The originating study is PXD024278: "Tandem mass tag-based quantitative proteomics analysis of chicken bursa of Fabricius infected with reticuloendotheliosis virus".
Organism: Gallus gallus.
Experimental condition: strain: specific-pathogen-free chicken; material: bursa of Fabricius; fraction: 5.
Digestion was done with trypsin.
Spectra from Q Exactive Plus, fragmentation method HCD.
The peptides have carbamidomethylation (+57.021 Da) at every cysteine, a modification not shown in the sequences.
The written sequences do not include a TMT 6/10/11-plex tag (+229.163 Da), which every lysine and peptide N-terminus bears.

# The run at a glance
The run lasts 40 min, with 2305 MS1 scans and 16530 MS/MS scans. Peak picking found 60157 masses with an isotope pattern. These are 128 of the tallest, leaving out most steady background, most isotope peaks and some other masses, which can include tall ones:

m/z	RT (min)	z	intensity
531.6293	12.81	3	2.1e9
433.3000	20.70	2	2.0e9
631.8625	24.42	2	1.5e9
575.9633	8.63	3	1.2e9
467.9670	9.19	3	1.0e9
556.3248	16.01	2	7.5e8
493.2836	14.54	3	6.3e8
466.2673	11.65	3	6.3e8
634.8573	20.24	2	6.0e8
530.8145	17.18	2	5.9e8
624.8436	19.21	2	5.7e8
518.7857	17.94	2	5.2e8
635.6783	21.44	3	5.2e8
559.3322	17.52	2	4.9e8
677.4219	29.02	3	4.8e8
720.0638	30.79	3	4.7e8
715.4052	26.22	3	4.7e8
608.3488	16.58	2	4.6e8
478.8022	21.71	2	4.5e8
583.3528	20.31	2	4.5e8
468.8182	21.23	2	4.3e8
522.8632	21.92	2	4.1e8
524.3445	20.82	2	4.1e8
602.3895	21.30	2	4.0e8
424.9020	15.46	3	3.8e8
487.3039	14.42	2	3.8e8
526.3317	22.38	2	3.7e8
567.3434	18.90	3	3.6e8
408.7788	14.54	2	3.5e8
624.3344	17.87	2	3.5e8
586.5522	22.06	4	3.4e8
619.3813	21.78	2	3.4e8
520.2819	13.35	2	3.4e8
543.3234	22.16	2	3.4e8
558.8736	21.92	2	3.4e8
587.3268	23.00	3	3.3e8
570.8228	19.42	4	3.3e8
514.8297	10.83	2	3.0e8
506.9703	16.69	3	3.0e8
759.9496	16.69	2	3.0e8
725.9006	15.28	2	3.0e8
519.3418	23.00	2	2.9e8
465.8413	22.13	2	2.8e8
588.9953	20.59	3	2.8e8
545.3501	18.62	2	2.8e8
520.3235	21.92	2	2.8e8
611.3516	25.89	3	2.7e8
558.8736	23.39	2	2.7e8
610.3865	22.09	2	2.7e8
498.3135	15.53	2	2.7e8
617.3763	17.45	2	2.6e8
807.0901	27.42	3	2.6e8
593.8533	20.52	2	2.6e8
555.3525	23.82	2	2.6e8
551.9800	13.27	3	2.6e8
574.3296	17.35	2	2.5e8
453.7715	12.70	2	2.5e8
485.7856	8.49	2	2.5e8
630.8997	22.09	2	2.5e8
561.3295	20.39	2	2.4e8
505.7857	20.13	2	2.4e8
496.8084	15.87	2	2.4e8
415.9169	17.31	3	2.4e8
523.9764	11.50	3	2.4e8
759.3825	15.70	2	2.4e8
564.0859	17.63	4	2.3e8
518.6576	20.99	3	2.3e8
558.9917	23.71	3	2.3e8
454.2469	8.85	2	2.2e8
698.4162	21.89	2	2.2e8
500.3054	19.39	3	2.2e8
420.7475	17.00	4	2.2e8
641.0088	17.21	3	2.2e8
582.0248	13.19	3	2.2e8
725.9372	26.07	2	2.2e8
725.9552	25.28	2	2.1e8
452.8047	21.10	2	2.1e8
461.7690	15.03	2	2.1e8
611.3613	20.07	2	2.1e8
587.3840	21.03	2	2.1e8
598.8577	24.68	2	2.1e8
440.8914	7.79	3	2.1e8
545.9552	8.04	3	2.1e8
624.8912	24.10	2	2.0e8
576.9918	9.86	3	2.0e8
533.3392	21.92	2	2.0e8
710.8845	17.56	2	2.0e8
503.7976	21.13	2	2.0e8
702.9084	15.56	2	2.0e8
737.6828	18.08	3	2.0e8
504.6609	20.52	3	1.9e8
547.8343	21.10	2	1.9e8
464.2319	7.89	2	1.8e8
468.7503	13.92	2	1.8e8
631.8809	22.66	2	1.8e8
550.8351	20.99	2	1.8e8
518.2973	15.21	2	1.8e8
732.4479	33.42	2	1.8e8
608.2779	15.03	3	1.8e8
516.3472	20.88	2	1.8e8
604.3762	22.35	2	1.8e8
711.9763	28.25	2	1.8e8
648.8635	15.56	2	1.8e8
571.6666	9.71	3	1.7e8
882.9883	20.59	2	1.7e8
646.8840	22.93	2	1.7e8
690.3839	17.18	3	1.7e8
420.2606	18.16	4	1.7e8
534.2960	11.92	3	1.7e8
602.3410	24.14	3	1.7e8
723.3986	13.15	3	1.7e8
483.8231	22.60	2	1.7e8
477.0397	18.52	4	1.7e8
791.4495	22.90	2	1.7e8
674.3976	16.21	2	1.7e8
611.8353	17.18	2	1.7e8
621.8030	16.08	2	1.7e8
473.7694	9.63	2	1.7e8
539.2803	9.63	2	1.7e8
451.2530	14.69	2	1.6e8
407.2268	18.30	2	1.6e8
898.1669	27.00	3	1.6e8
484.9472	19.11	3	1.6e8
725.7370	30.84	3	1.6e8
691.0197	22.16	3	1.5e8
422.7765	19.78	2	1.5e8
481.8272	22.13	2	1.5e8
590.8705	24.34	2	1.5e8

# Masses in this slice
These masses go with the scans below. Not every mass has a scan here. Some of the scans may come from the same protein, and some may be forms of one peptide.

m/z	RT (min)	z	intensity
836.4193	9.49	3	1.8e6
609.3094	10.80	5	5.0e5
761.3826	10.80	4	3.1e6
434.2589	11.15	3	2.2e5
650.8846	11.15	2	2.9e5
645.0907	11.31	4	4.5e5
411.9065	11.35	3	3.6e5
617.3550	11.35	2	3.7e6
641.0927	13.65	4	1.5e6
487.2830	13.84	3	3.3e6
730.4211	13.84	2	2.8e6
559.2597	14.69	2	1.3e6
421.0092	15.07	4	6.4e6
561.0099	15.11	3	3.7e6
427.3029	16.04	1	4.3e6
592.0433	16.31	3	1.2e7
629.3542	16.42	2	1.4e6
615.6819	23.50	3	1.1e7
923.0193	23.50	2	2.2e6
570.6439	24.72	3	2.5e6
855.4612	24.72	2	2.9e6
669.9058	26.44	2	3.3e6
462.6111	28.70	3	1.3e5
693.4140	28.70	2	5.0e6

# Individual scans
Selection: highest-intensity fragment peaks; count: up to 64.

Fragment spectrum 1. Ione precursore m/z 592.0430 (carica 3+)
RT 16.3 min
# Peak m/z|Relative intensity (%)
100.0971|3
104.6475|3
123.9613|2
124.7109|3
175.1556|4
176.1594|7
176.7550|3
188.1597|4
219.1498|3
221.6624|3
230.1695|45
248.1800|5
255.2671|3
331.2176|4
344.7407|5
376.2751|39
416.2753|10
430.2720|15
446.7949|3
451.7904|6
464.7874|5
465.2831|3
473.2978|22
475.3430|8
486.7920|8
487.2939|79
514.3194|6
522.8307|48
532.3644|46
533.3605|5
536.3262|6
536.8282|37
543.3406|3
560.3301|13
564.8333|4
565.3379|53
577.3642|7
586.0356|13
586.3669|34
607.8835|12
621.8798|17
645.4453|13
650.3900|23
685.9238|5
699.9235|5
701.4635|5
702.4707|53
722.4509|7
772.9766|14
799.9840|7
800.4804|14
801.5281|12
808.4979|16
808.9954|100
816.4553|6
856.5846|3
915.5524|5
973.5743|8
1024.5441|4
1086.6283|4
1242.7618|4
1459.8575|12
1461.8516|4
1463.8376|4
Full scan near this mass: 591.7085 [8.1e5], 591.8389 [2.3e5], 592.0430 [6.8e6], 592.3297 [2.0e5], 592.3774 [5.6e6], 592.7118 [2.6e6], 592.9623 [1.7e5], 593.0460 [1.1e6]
Peptide call: TKGNNVGLGVK, 0.99
Fragment matches:
230.1695 whole tag
331.2176 b1
344.7407 b2++
376.2751 y1
430.2720 b4++
475.3430 y2
487.2939 b5++
532.3644 y3
536.8282 b6++
565.3379 b7++
586.0356 precursor-H2O+++
586.3669 precursor-NH3+++
621.8798 b8++
645.4453 y4
650.3900 b9++
699.9235 b10++
702.4707 y5
722.4509 y10++
801.5281 y6
973.5743 b5
1242.7618 b8

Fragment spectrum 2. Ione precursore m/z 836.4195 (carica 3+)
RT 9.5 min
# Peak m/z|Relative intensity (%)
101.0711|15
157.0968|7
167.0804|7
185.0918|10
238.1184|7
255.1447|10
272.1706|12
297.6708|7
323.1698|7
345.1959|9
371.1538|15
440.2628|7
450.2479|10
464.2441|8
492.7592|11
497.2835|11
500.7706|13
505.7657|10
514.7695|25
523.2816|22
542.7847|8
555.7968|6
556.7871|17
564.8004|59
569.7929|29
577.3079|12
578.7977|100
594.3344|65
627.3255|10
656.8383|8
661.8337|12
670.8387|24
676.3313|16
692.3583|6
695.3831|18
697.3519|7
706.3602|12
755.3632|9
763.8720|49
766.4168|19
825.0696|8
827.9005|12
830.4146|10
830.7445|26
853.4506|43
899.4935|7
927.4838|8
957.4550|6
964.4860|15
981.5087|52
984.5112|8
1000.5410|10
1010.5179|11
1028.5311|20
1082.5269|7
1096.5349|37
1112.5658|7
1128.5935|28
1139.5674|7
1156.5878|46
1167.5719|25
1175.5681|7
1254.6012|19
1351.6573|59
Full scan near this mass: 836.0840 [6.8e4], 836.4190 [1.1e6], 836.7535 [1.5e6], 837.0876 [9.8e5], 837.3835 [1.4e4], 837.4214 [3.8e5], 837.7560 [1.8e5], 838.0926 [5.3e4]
Peptide call: DRPSGGGATQPSAN(deam)QSATPGPAPR, 0.99
Fragment matches:
101.0711 immonium Q
157.0968 int. PS-CO
167.0804 int. PS-H2O
185.0918 int. PS
255.1447 y2-NH3
272.1706 y2
297.6708 y6++
323.1698 int. PGPA
345.1959 b1
371.1538 int. PSAN(deam)
440.2628 y4
464.2441 b8++
497.2835 y5
505.7657 b9-H2O++
514.7695 b9++
569.7929 b10-H2O++
577.3079 y6-NH3
578.7977 b10++
594.3344 y6
627.3255 b11++
661.8337 b12-H2O++
670.8387 b12++
676.3313 y14++
695.3831 y7
697.3519 b13-H2O++
706.3602 b13++
755.3632 b14-NH3++
763.8720 b14++
766.4168 y8
827.9005 b15++
830.4146 precursor-H2O+++
830.7445 precursor-NH3+++
853.4506 y9
899.4935 a8
927.4838 b8
957.4550 b18++
964.4860 y10-NH3
981.5087 y10
1000.5410 a9
1010.5179 b9-H2O
1028.5311 b9
1096.5349 y11
1128.5935 a10
1139.5674 b10-NH3
1156.5878 b10
1167.5719 y12
1254.6012 y13
1351.6573 y14

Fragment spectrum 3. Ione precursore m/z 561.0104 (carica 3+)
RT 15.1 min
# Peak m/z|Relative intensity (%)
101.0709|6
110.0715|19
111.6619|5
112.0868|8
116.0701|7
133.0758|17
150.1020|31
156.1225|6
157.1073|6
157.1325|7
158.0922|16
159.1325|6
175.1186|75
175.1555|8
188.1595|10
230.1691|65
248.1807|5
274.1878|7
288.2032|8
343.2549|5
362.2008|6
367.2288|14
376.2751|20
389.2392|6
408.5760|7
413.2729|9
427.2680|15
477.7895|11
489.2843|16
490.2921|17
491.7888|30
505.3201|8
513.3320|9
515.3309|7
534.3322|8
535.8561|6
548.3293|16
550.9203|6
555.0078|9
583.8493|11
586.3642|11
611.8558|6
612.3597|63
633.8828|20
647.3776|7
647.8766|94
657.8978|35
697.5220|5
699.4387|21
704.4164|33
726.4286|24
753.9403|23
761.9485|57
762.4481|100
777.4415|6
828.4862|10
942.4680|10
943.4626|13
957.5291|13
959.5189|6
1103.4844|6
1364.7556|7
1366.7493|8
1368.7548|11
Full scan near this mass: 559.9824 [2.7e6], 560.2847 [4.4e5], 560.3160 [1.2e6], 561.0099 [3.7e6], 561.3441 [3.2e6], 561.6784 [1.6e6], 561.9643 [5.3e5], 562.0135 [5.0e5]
Peptide call: HKEELAGALVR, 0.99
Fragment matches:
110.0715 immonium H
112.0868 immonium R-NH3
157.1073 y1-H2O
158.0922 y1-NH3
175.1186 y1
230.1691 whole tag
274.1878 y2
367.2288 b1
427.2680 b3++
491.7888 b4++
515.3309 y5
548.3293 b5++
555.0078 precursor-H2O+++
583.8493 b6++
586.3642 y6
612.3597 b7++
647.8766 b8++
657.8978 y10++
704.4164 b9++
828.4862 y8
957.5291 y9

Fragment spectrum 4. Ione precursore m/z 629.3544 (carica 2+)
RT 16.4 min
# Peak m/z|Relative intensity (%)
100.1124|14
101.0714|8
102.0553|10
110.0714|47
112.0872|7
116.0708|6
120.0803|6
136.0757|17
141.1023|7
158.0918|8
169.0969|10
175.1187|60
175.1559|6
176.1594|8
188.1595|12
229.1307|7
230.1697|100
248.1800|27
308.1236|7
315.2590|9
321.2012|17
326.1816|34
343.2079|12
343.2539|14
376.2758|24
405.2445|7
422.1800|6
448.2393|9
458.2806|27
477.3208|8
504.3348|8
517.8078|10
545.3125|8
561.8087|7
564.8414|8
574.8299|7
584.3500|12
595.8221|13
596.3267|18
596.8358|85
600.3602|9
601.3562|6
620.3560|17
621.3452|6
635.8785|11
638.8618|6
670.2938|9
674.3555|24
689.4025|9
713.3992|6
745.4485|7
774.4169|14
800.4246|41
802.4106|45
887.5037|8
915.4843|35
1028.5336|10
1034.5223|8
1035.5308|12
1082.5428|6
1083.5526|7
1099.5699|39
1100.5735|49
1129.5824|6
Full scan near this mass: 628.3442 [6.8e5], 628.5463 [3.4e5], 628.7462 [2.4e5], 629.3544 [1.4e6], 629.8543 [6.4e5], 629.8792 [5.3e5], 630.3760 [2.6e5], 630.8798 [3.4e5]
Peptide call: LDSEQLPAR, 0.90
Fragment matches:
101.0714 immonium Q
102.0553 immonium E
112.0872 immonium R-NH3
158.0918 y1-NH3
175.1187 y1
229.1307 y2-NH3
230.1697 whole tag
315.2590 a1
326.1816 y3-NH3
343.2079 y3
343.2539 b1
458.2806 b2
545.3125 b3
584.3500 y5
674.3555 b4
713.3992 y6
774.4169 a5
800.4246 y7
802.4106 b5

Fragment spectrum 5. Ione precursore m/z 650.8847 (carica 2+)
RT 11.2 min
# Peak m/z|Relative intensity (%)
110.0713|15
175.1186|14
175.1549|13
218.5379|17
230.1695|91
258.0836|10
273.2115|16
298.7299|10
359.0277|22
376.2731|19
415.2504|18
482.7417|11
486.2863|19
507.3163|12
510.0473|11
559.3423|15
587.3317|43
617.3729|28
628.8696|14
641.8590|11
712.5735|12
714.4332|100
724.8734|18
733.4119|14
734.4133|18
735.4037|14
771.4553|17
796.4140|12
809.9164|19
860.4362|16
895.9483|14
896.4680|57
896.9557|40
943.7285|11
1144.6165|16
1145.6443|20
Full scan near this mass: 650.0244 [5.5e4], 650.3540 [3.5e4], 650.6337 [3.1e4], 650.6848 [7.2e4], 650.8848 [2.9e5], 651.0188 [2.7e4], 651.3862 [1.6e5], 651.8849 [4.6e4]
Peptide call: ANATPPSGK, 0.98
Fragment matches:
230.1695 whole tag
273.2115 a1
376.2731 y1
415.2504 b2
486.2863 b3
587.3317 b4
617.3729 y4
714.4332 y5

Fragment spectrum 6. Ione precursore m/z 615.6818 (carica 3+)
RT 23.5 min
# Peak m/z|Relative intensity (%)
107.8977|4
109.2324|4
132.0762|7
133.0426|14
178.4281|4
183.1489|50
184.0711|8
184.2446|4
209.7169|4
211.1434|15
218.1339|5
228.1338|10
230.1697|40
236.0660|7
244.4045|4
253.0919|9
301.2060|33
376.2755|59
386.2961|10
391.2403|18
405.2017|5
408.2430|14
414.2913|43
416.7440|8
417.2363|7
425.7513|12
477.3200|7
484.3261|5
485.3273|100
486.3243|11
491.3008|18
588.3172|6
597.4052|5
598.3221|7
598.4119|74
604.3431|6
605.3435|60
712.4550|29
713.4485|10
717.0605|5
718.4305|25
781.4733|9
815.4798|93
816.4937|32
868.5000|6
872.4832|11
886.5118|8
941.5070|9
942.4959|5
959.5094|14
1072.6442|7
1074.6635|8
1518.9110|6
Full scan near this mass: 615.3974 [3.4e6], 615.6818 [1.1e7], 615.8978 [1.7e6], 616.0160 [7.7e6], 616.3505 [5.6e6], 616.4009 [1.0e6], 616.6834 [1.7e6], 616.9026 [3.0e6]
Peptide call: ALALNCSAPINDK, 0.99
Fragment matches:
133.0426 immonium C(cam)
183.1489 int. PI-CO
211.1434 int. PI
228.1338 int. LN
230.1697 whole tag
301.2060 b1
376.2755 y1
386.2961 a2
408.2430 y5++
414.2913 b2
485.3273 b3
491.3008 y2
588.3172 y3-NH3
598.4119 b4
605.3435 y3
712.4550 b5
718.4305 y4
815.4798 y5
868.5000 y6-H2O
872.4832 b6
886.5118 y6
941.5070 b7-H2O
942.4959 b7-NH3
959.5094 b7

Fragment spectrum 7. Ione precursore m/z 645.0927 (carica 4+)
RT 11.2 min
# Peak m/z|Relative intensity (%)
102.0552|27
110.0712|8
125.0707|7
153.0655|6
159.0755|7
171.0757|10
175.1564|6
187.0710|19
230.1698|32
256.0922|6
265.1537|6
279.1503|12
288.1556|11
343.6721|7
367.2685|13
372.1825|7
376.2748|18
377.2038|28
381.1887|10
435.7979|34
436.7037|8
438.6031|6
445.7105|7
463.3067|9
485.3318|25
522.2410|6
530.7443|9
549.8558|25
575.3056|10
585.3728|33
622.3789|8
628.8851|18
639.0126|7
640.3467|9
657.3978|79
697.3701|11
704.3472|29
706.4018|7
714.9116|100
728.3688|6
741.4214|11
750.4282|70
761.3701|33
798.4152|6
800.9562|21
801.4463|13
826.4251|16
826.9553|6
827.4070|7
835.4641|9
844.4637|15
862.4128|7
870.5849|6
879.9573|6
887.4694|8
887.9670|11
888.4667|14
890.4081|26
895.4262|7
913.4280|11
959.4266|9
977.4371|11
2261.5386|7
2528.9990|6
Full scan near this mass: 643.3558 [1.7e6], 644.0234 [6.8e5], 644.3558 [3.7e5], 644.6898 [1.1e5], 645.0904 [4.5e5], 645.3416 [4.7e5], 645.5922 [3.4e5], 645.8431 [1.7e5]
Peptide call: M(ox)PTEGESTADGSAEVHKK, 0.99
Fragment matches:
102.0552 immonium E
110.0712 immonium H
159.0755 int. SA
187.0710 int. EG
230.1698 whole tag
367.2685 y2++
376.2748 y1
377.2038 b1
435.7979 y3++
438.6031 y8+++
485.3318 y4++
549.8558 y5++
575.3056 b3
585.3728 y6++
628.8851 y7++
640.3467 b4-CH4SO
657.3978 y8++
697.3701 b5-CH4SO
704.3472 b4
706.4018 y9-NH3++
714.9116 y9++
741.4214 y10-H2O++
750.4282 y10++
761.3701 b5
800.9562 y11++
835.4641 y12-H2O++
844.4637 y12++
862.4128 a6
870.5849 y3
890.4081 b6
959.4266 b7-H2O
977.4371 b7

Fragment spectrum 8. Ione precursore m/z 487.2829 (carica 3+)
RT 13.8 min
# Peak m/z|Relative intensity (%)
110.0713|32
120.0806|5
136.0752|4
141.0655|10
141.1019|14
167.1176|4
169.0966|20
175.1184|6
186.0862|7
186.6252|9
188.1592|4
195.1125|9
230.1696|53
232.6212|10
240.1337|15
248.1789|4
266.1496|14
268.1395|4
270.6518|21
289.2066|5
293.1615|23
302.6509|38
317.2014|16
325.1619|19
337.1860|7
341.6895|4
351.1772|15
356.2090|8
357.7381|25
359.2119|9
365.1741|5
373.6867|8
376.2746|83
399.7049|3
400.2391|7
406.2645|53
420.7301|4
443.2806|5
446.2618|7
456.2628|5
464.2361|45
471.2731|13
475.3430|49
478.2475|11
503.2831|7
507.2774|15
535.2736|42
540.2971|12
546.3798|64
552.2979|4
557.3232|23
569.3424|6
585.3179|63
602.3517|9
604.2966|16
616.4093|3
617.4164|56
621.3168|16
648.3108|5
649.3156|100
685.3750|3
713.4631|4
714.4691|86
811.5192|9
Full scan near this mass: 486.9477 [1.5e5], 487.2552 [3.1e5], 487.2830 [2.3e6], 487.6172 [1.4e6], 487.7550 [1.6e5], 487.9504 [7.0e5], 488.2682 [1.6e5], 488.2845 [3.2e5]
Peptide call: SM(ox)ANPPAAVK, 0.99
Fragment matches:
141.1019 int. PA-CO
167.1176 int. PP-CO
169.0966 int. PA
186.0862 int. AN
195.1125 int. PP
230.1696 whole tag
240.1337 int. PAA
266.1496 int. PPA
289.2066 a1
317.2014 b1
337.1860 int. PPAA
357.7381 y5++
376.2746 y1
400.2391 b2-CH4SO
406.2645 y6++
464.2361 b2
471.2731 b3-CH4SO
475.3430 y2
507.2774 a3
535.2736 b3
546.3798 y3
585.3179 b4-CH4SO
617.4164 y4
621.3168 a4
649.3156 b4
714.4691 y5
811.5192 y6

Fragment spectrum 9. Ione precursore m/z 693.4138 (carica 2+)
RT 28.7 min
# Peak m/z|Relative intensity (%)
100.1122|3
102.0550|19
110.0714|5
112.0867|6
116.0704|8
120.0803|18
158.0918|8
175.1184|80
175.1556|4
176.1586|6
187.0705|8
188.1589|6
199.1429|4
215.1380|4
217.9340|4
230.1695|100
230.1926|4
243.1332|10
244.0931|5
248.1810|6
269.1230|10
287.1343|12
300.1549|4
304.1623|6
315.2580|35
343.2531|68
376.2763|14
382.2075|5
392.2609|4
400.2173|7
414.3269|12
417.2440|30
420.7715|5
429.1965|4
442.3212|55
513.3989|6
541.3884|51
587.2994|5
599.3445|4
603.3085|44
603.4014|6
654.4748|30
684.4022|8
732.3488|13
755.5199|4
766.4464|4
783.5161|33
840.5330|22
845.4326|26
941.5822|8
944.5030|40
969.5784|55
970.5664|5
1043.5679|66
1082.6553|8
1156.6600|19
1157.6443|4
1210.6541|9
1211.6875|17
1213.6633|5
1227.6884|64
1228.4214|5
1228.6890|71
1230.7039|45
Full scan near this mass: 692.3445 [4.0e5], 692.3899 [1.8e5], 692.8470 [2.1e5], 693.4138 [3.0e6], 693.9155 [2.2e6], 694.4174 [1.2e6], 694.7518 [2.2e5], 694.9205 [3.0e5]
Peptide call: LVVLEGELER, 0.99
Fragment matches:
102.0550 immonium E
112.0867 immonium R-NH3
158.0918 y1-NH3
175.1184 y1
187.0705 int. EG
199.1429 int. VV
215.1380 int. LE-CO
230.1695 whole tag
243.1332 int. LE
287.1343 y2-NH3
300.1549 int. LEG
304.1623 y2
315.2580 a1
343.2531 b1
400.2173 y3-NH3
414.3269 a2
417.2440 y3
429.1965 int. LEGE
442.3212 b2
513.3989 a3
541.3884 b3
603.3085 y5
654.4748 b4
684.4022 precursor-H2O++
732.3488 y6
755.5199 a5
783.5161 b5
840.5330 b6
845.4326 y7
941.5822 a7
944.5030 y8
969.5784 b7
1043.5679 y9
1082.6553 b8

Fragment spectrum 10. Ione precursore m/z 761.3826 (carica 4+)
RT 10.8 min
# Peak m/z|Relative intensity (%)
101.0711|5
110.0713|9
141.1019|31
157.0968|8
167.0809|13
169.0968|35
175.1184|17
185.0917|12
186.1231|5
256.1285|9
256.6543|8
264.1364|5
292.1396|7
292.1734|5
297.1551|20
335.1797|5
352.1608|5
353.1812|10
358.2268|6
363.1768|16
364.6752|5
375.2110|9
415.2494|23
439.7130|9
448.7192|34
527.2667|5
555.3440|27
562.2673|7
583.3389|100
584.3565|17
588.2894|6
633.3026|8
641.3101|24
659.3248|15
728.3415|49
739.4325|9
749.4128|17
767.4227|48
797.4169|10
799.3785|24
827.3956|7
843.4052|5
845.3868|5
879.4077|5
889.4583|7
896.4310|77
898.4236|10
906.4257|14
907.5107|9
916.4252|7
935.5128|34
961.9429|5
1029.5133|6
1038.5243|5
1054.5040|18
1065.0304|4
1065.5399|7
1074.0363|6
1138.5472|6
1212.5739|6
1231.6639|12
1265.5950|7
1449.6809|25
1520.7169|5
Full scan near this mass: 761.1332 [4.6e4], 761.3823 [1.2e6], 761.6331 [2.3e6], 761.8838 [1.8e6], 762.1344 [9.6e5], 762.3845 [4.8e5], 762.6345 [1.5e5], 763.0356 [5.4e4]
Peptide call: GAGPAPSPAPAQPGHAPSPGGSAPASGGGSAHR, 0.99
Fragment matches:
101.0711 immonium Q
110.0713 immonium H
141.1019 int. PA-CO
157.0968 int. PS-CO
167.0809 int. PS-H2O
169.0968 int. PA
175.1184 y1
185.0917 int. PS
256.1285 int. APS
264.1364 y5++
292.1396 int. PGH
297.1551 int. PAQ
353.1812 int. PAPS
358.2268 b2
363.1768 int. PGHA
364.6752 y8++
415.2494 b3
439.7130 y10-H2O++
448.7192 y10++
527.2667 y5
555.3440 a5
583.3389 b5
588.2894 int. PAQPGH
633.3026 y15++
641.3101 y7
728.3415 y8
739.4325 a7
749.4128 b7-H2O
767.4227 b7
797.4169 b16++
799.3785 y9
879.4077 y10-NH3
889.4583 b18++
896.4310 y10
906.4257 y21++
935.5128 b9
961.9429 y22-NH3++
1029.5133 b22-H2O++
1038.5243 b22++
1054.5040 y12
1065.0304 b23-H2O++
1065.5399 b23-H2O++ iso1
1074.0363 b23++
1138.5472 y26++
1231.6639 b12
1265.5950 y15
1449.6809 y17
1520.7169 y18

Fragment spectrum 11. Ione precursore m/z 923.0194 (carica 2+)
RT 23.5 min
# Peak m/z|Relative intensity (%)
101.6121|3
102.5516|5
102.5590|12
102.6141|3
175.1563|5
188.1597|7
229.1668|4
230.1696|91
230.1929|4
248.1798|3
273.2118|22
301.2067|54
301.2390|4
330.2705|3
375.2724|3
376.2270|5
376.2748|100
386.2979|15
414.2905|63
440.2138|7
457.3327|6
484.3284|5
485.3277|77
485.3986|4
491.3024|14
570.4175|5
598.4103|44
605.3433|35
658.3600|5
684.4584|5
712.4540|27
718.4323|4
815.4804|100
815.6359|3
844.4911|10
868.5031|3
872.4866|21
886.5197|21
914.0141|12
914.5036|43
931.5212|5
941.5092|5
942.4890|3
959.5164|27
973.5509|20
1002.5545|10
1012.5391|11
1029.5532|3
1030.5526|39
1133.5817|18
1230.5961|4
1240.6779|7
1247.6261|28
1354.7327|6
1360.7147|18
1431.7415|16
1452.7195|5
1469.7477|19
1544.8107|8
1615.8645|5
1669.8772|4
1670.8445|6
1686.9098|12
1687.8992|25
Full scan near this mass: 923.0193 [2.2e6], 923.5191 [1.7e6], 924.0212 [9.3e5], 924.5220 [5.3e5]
Same neutral mass as scan 6, at another charge and at about the same time. The peaks in common include that scan's b6, b7, y1, y2, y3, y4, y5 and y6.
Peptide call: ALALNCSAPINDK, 0.99
Fragment matches:
230.1696 whole tag
273.2118 a1
301.2067 b1
376.2748 y1
386.2979 a2
414.2905 b2
440.2138 int. PIND
457.3327 a3
485.3277 b3
491.3024 y2
570.4175 a4
598.4103 b4
605.3433 y3
684.4584 a5
712.4540 b5
718.4323 y4
815.4804 y5
844.4911 a6
868.5031 y6-H2O
872.4866 b6
886.5197 y6
914.0141 precursor-H2O++
914.5036 precursor-NH3++
931.5212 a7
941.5092 b7-H2O
942.4890 b7-NH3
959.5164 b7
973.5509 y7
1002.5545 a8
1012.5391 b8-H2O
1030.5526 b8
1133.5817 y8
1230.5961 y9-NH3
1240.6779 b10
1247.6261 y9
1354.7327 b11
1360.7147 y10
1431.7415 y11
1452.7195 b12-NH3
1469.7477 b12

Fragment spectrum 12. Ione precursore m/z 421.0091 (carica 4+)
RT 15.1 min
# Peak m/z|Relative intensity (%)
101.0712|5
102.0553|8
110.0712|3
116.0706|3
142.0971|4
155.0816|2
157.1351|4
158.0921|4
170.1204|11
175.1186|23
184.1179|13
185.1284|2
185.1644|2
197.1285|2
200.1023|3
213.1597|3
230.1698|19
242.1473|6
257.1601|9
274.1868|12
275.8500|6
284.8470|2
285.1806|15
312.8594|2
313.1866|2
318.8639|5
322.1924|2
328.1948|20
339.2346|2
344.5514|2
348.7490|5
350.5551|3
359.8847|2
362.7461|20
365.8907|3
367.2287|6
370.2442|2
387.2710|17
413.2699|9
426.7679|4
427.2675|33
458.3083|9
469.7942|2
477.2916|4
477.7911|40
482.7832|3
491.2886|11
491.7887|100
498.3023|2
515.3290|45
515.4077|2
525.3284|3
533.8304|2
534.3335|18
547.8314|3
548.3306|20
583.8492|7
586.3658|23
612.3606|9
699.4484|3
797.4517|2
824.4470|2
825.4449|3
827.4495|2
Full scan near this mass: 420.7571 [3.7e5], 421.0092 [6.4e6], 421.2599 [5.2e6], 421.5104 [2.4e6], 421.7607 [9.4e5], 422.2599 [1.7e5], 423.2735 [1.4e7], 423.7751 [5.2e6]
Same neutral mass as scan 3, in a different charge state and at about the same time. Recurring here: that scan's b4++, b5++, b6++, b7++, y1, y2, y5 and y6.
Peptide call: HKEELAGALVR, 0.99
Fragment matches:
102.0553 immonium E
110.0712 immonium H
157.1351 int. LA-CO
158.0921 y1-NH3
175.1186 y1
184.1179 b1++
185.1284 int. LA
185.1644 int. LV-CO
200.1023 int. AGA
213.1597 int. LV
230.1698 whole tag
242.1473 int. LAG
257.1601 y2-NH3
274.1868 y2
285.1806 b3+++
313.1866 int. LAGA
328.1948 b4+++
339.2346 a1
362.7461 b2++
365.8907 b5+++
367.2287 b1
370.2442 y3-NH3
387.2710 y3
427.2675 b3++
458.3083 y4
482.7832 b4-H2O++
491.7887 b4++
498.3023 y5-NH3
515.3290 y5
548.3306 b5++
583.8492 b6++
586.3658 y6
612.3606 b7++
699.4484 y7

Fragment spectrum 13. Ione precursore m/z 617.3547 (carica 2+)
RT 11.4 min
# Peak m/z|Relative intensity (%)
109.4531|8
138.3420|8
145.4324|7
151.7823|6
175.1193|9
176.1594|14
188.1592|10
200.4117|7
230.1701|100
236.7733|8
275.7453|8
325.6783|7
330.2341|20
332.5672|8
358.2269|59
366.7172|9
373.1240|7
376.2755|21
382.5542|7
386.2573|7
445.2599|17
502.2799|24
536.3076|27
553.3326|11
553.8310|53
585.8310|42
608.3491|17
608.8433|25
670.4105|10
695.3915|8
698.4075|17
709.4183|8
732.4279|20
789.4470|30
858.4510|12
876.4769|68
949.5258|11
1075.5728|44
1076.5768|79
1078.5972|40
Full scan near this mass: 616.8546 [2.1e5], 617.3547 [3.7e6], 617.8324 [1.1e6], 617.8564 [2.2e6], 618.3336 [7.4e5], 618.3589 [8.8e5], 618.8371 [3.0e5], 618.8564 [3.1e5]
Peptide call: QSGPVCK, 0.98
Fragment matches:
230.1701 whole tag
330.2341 a1
358.2269 b1
366.7172 y4++
376.2755 y1
445.2599 b2
502.2799 b3
536.3076 y2
608.3491 precursor-H2O++
608.8433 precursor-NH3++
670.4105 a5
698.4075 b5
732.4279 y4
789.4470 y5
876.4769 y6

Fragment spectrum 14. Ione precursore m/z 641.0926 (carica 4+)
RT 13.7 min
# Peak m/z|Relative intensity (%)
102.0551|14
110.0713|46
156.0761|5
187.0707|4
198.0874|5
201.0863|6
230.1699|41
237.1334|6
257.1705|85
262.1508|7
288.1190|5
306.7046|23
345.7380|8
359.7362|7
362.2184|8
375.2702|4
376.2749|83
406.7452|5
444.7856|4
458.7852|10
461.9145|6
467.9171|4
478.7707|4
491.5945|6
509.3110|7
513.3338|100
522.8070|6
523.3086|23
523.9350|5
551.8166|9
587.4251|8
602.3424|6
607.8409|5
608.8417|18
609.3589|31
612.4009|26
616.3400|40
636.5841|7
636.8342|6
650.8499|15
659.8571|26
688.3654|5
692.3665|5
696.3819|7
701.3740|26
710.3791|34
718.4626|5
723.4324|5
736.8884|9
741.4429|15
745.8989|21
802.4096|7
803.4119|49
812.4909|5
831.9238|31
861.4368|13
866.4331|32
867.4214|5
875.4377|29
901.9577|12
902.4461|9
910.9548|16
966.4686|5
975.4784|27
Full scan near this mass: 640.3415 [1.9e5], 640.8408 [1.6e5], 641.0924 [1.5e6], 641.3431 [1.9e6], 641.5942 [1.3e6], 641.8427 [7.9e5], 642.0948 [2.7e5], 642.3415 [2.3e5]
Peptide call: KMPTEGESTADGSAEVHK, 0.99
Fragment matches:
102.0551 immonium E
110.0713 immonium H
187.0707 int. EG
201.0863 int. AE
230.1699 whole tag
237.1334 int. VH
257.1705 y2++
288.1190 int. TEG
306.7046 y3++
359.7362 b2++
362.2184 y4-H2O++
376.2749 y1
406.7452 y5++
458.7852 b4++
478.7707 y7++
513.3338 y2
523.3086 b5++
551.8166 b6++
587.4251 b1
612.4009 y3
616.3400 b7++
636.5841 precursor-H2O++++
636.8342 precursor-NH3++++
650.8499 b8-H2O++
659.8571 b8++
701.3740 b9-H2O++
710.3791 b9++
718.4626 b2
723.4324 y4-H2O
736.8884 b10-H2O++
741.4429 y4
745.8989 b10++
803.4119 b11++
831.9238 b12++
866.4331 b13-H2O++
875.4377 b13++
901.9577 b14-H2O++
902.4461 b14-NH3++
910.9548 b14++
966.4686 b15-H2O++
975.4784 b15++

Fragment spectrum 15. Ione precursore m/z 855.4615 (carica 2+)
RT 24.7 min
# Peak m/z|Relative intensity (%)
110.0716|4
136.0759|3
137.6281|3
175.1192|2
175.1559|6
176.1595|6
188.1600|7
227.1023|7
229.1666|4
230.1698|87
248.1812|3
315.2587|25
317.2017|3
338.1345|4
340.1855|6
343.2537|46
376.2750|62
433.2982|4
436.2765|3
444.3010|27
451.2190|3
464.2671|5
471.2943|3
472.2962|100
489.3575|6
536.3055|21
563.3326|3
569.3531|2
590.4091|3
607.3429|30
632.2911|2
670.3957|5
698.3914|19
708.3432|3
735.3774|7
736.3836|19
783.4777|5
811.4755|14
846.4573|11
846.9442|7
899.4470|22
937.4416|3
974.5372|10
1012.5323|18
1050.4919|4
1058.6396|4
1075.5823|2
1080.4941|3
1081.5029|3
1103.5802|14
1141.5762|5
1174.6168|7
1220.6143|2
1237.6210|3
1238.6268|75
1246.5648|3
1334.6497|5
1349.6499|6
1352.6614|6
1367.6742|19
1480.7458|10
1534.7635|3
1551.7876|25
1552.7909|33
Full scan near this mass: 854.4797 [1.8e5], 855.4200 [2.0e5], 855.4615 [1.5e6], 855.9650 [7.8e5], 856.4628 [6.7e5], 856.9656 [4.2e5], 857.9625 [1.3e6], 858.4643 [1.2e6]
Peptide call: LEPELYEACK, 0.99
Fragment matches:
136.0759 immonium Y
227.1023 int. EP
230.1698 whole tag
315.2587 a1
340.1855 int. PEL
343.2537 b1
376.2750 y1
444.3010 a2
472.2962 b2
536.3055 y2
569.3531 b3
607.3429 y3
632.2911 int. PELYE
670.3957 a4
698.3914 b4
736.3836 y4
783.4777 a5
811.4755 b5
846.4573 precursor-H2O++
846.9442 precursor-NH3++
899.4470 y5
974.5372 b6
1012.5323 y6
1075.5823 a7
1103.5802 b7
1141.5762 y7
1174.6168 b8
1220.6143 y8-H2O
1238.6268 y8
1334.6497 b9
1349.6499 y9-H2O
1367.6742 y9

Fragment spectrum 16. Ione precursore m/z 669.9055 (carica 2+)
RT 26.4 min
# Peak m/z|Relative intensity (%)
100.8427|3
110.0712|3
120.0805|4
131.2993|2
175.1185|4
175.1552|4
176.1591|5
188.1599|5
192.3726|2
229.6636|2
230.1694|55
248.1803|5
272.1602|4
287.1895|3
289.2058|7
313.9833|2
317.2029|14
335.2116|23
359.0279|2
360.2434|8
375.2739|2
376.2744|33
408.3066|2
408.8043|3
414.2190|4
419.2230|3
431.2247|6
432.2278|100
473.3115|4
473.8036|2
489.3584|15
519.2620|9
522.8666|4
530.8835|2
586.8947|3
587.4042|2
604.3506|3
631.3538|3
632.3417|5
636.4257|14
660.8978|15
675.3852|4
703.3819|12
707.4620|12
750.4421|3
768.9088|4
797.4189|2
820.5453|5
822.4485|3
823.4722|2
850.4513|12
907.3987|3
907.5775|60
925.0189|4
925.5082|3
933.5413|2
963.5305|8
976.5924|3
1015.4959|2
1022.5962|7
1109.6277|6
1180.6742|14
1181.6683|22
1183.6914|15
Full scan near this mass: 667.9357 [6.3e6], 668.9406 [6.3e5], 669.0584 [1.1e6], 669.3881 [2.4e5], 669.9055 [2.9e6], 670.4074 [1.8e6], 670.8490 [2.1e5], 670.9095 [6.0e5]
Peptide call: SN(deam)SLAFIK, 0.99
Fragment matches:
120.0805 immonium F
230.1694 whole tag
272.1602 int. SLA
289.2058 a1
317.2029 b1
376.2744 y1
414.2190 b2-H2O
432.2278 b2
489.3584 y2
519.2620 b3
604.3506 a4
632.3417 b4
636.4257 y3
660.8978 precursor-H2O++
675.3852 a5
703.3819 b5
707.4620 y4
820.5453 y5
822.4485 a6
850.4513 b6
907.5775 y6
963.5305 b7
1022.5962 y7

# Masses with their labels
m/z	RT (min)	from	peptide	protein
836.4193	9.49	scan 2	DRPSGGGATQPSAN(deam)QSATPGPAPR	ACIN1
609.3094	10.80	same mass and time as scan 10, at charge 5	GAGPAPSPAPAQPGHAPSPGGSAPASGGGSAHR	ACIN1
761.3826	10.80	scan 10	GAGPAPSPAPAQPGHAPSPGGSAPASGGGSAHR	ACIN1
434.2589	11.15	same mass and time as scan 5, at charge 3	ANATPPSGK	TCOF1
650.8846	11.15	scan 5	ANATPPSGK	TCOF1
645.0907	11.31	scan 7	M(ox)PTEGESTADGSAEVHKK	TCOF1
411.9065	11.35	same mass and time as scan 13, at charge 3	QSGPVCK	UHRF1
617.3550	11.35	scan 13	QSGPVCK	UHRF1
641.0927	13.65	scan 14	KMPTEGESTADGSAEVHK	TCOF1
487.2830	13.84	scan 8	SM(ox)ANPPAAVK	DYNC1H1
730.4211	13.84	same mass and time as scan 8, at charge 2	SM(ox)ANPPAAVK	DYNC1H1
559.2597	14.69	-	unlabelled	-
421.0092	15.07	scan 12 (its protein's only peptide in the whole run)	HKEELAGALVR	RASAL3 (rests on one peptide)
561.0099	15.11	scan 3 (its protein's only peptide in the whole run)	HKEELAGALVR	RASAL3 (rests on one peptide)
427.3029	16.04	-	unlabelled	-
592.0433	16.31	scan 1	TKGNNVGLGVK	CNN1
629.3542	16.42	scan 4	LDSEQLPAR	-
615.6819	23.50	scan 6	ALALNCSAPINDK	UHRF1
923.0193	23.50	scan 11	ALALNCSAPINDK	UHRF1
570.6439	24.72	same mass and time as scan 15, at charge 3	LEPELYEACK	GLG1
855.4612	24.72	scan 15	LEPELYEACK	GLG1
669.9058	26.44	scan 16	SN(deam)SLAFIK	DYNC1H1
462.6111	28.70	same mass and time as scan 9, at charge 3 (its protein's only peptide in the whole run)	LVVLEGELER	TPM2 (rests on one peptide)
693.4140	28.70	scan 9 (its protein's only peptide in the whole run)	LVVLEGELER	TPM2 (rests on one peptide)

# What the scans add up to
- Scans 2 and 10: 2 peptides of Apoptotic chromatin condensation inducer 1 (ACIN1, A0A8V0XM45). These scans cover residues 804-836 and 941-964 of its 983 residues.
- Scans 5, 7 and 14: 3 peptides of Treacle ribosome biogenesis factor 1 (TCOF1, A0A8V0YL15). These scans cover residues 650-658 and 1074-1092 of its 1106 residues.
- Scans 6, 11 and 13: 2 peptides of E3 ubiquitin-protein ligase UHRF (UHRF1, A0A8V1AJ28). These scans cover residues 347-353 and 557-569 of its 825 residues.
- Scans 8 and 16: 2 peptides of Dynein heavy chain, cytosolic (DYNC1H1, F1NKL4). These scans cover residues 119-126 and 3315-3324 of its 4652 residues.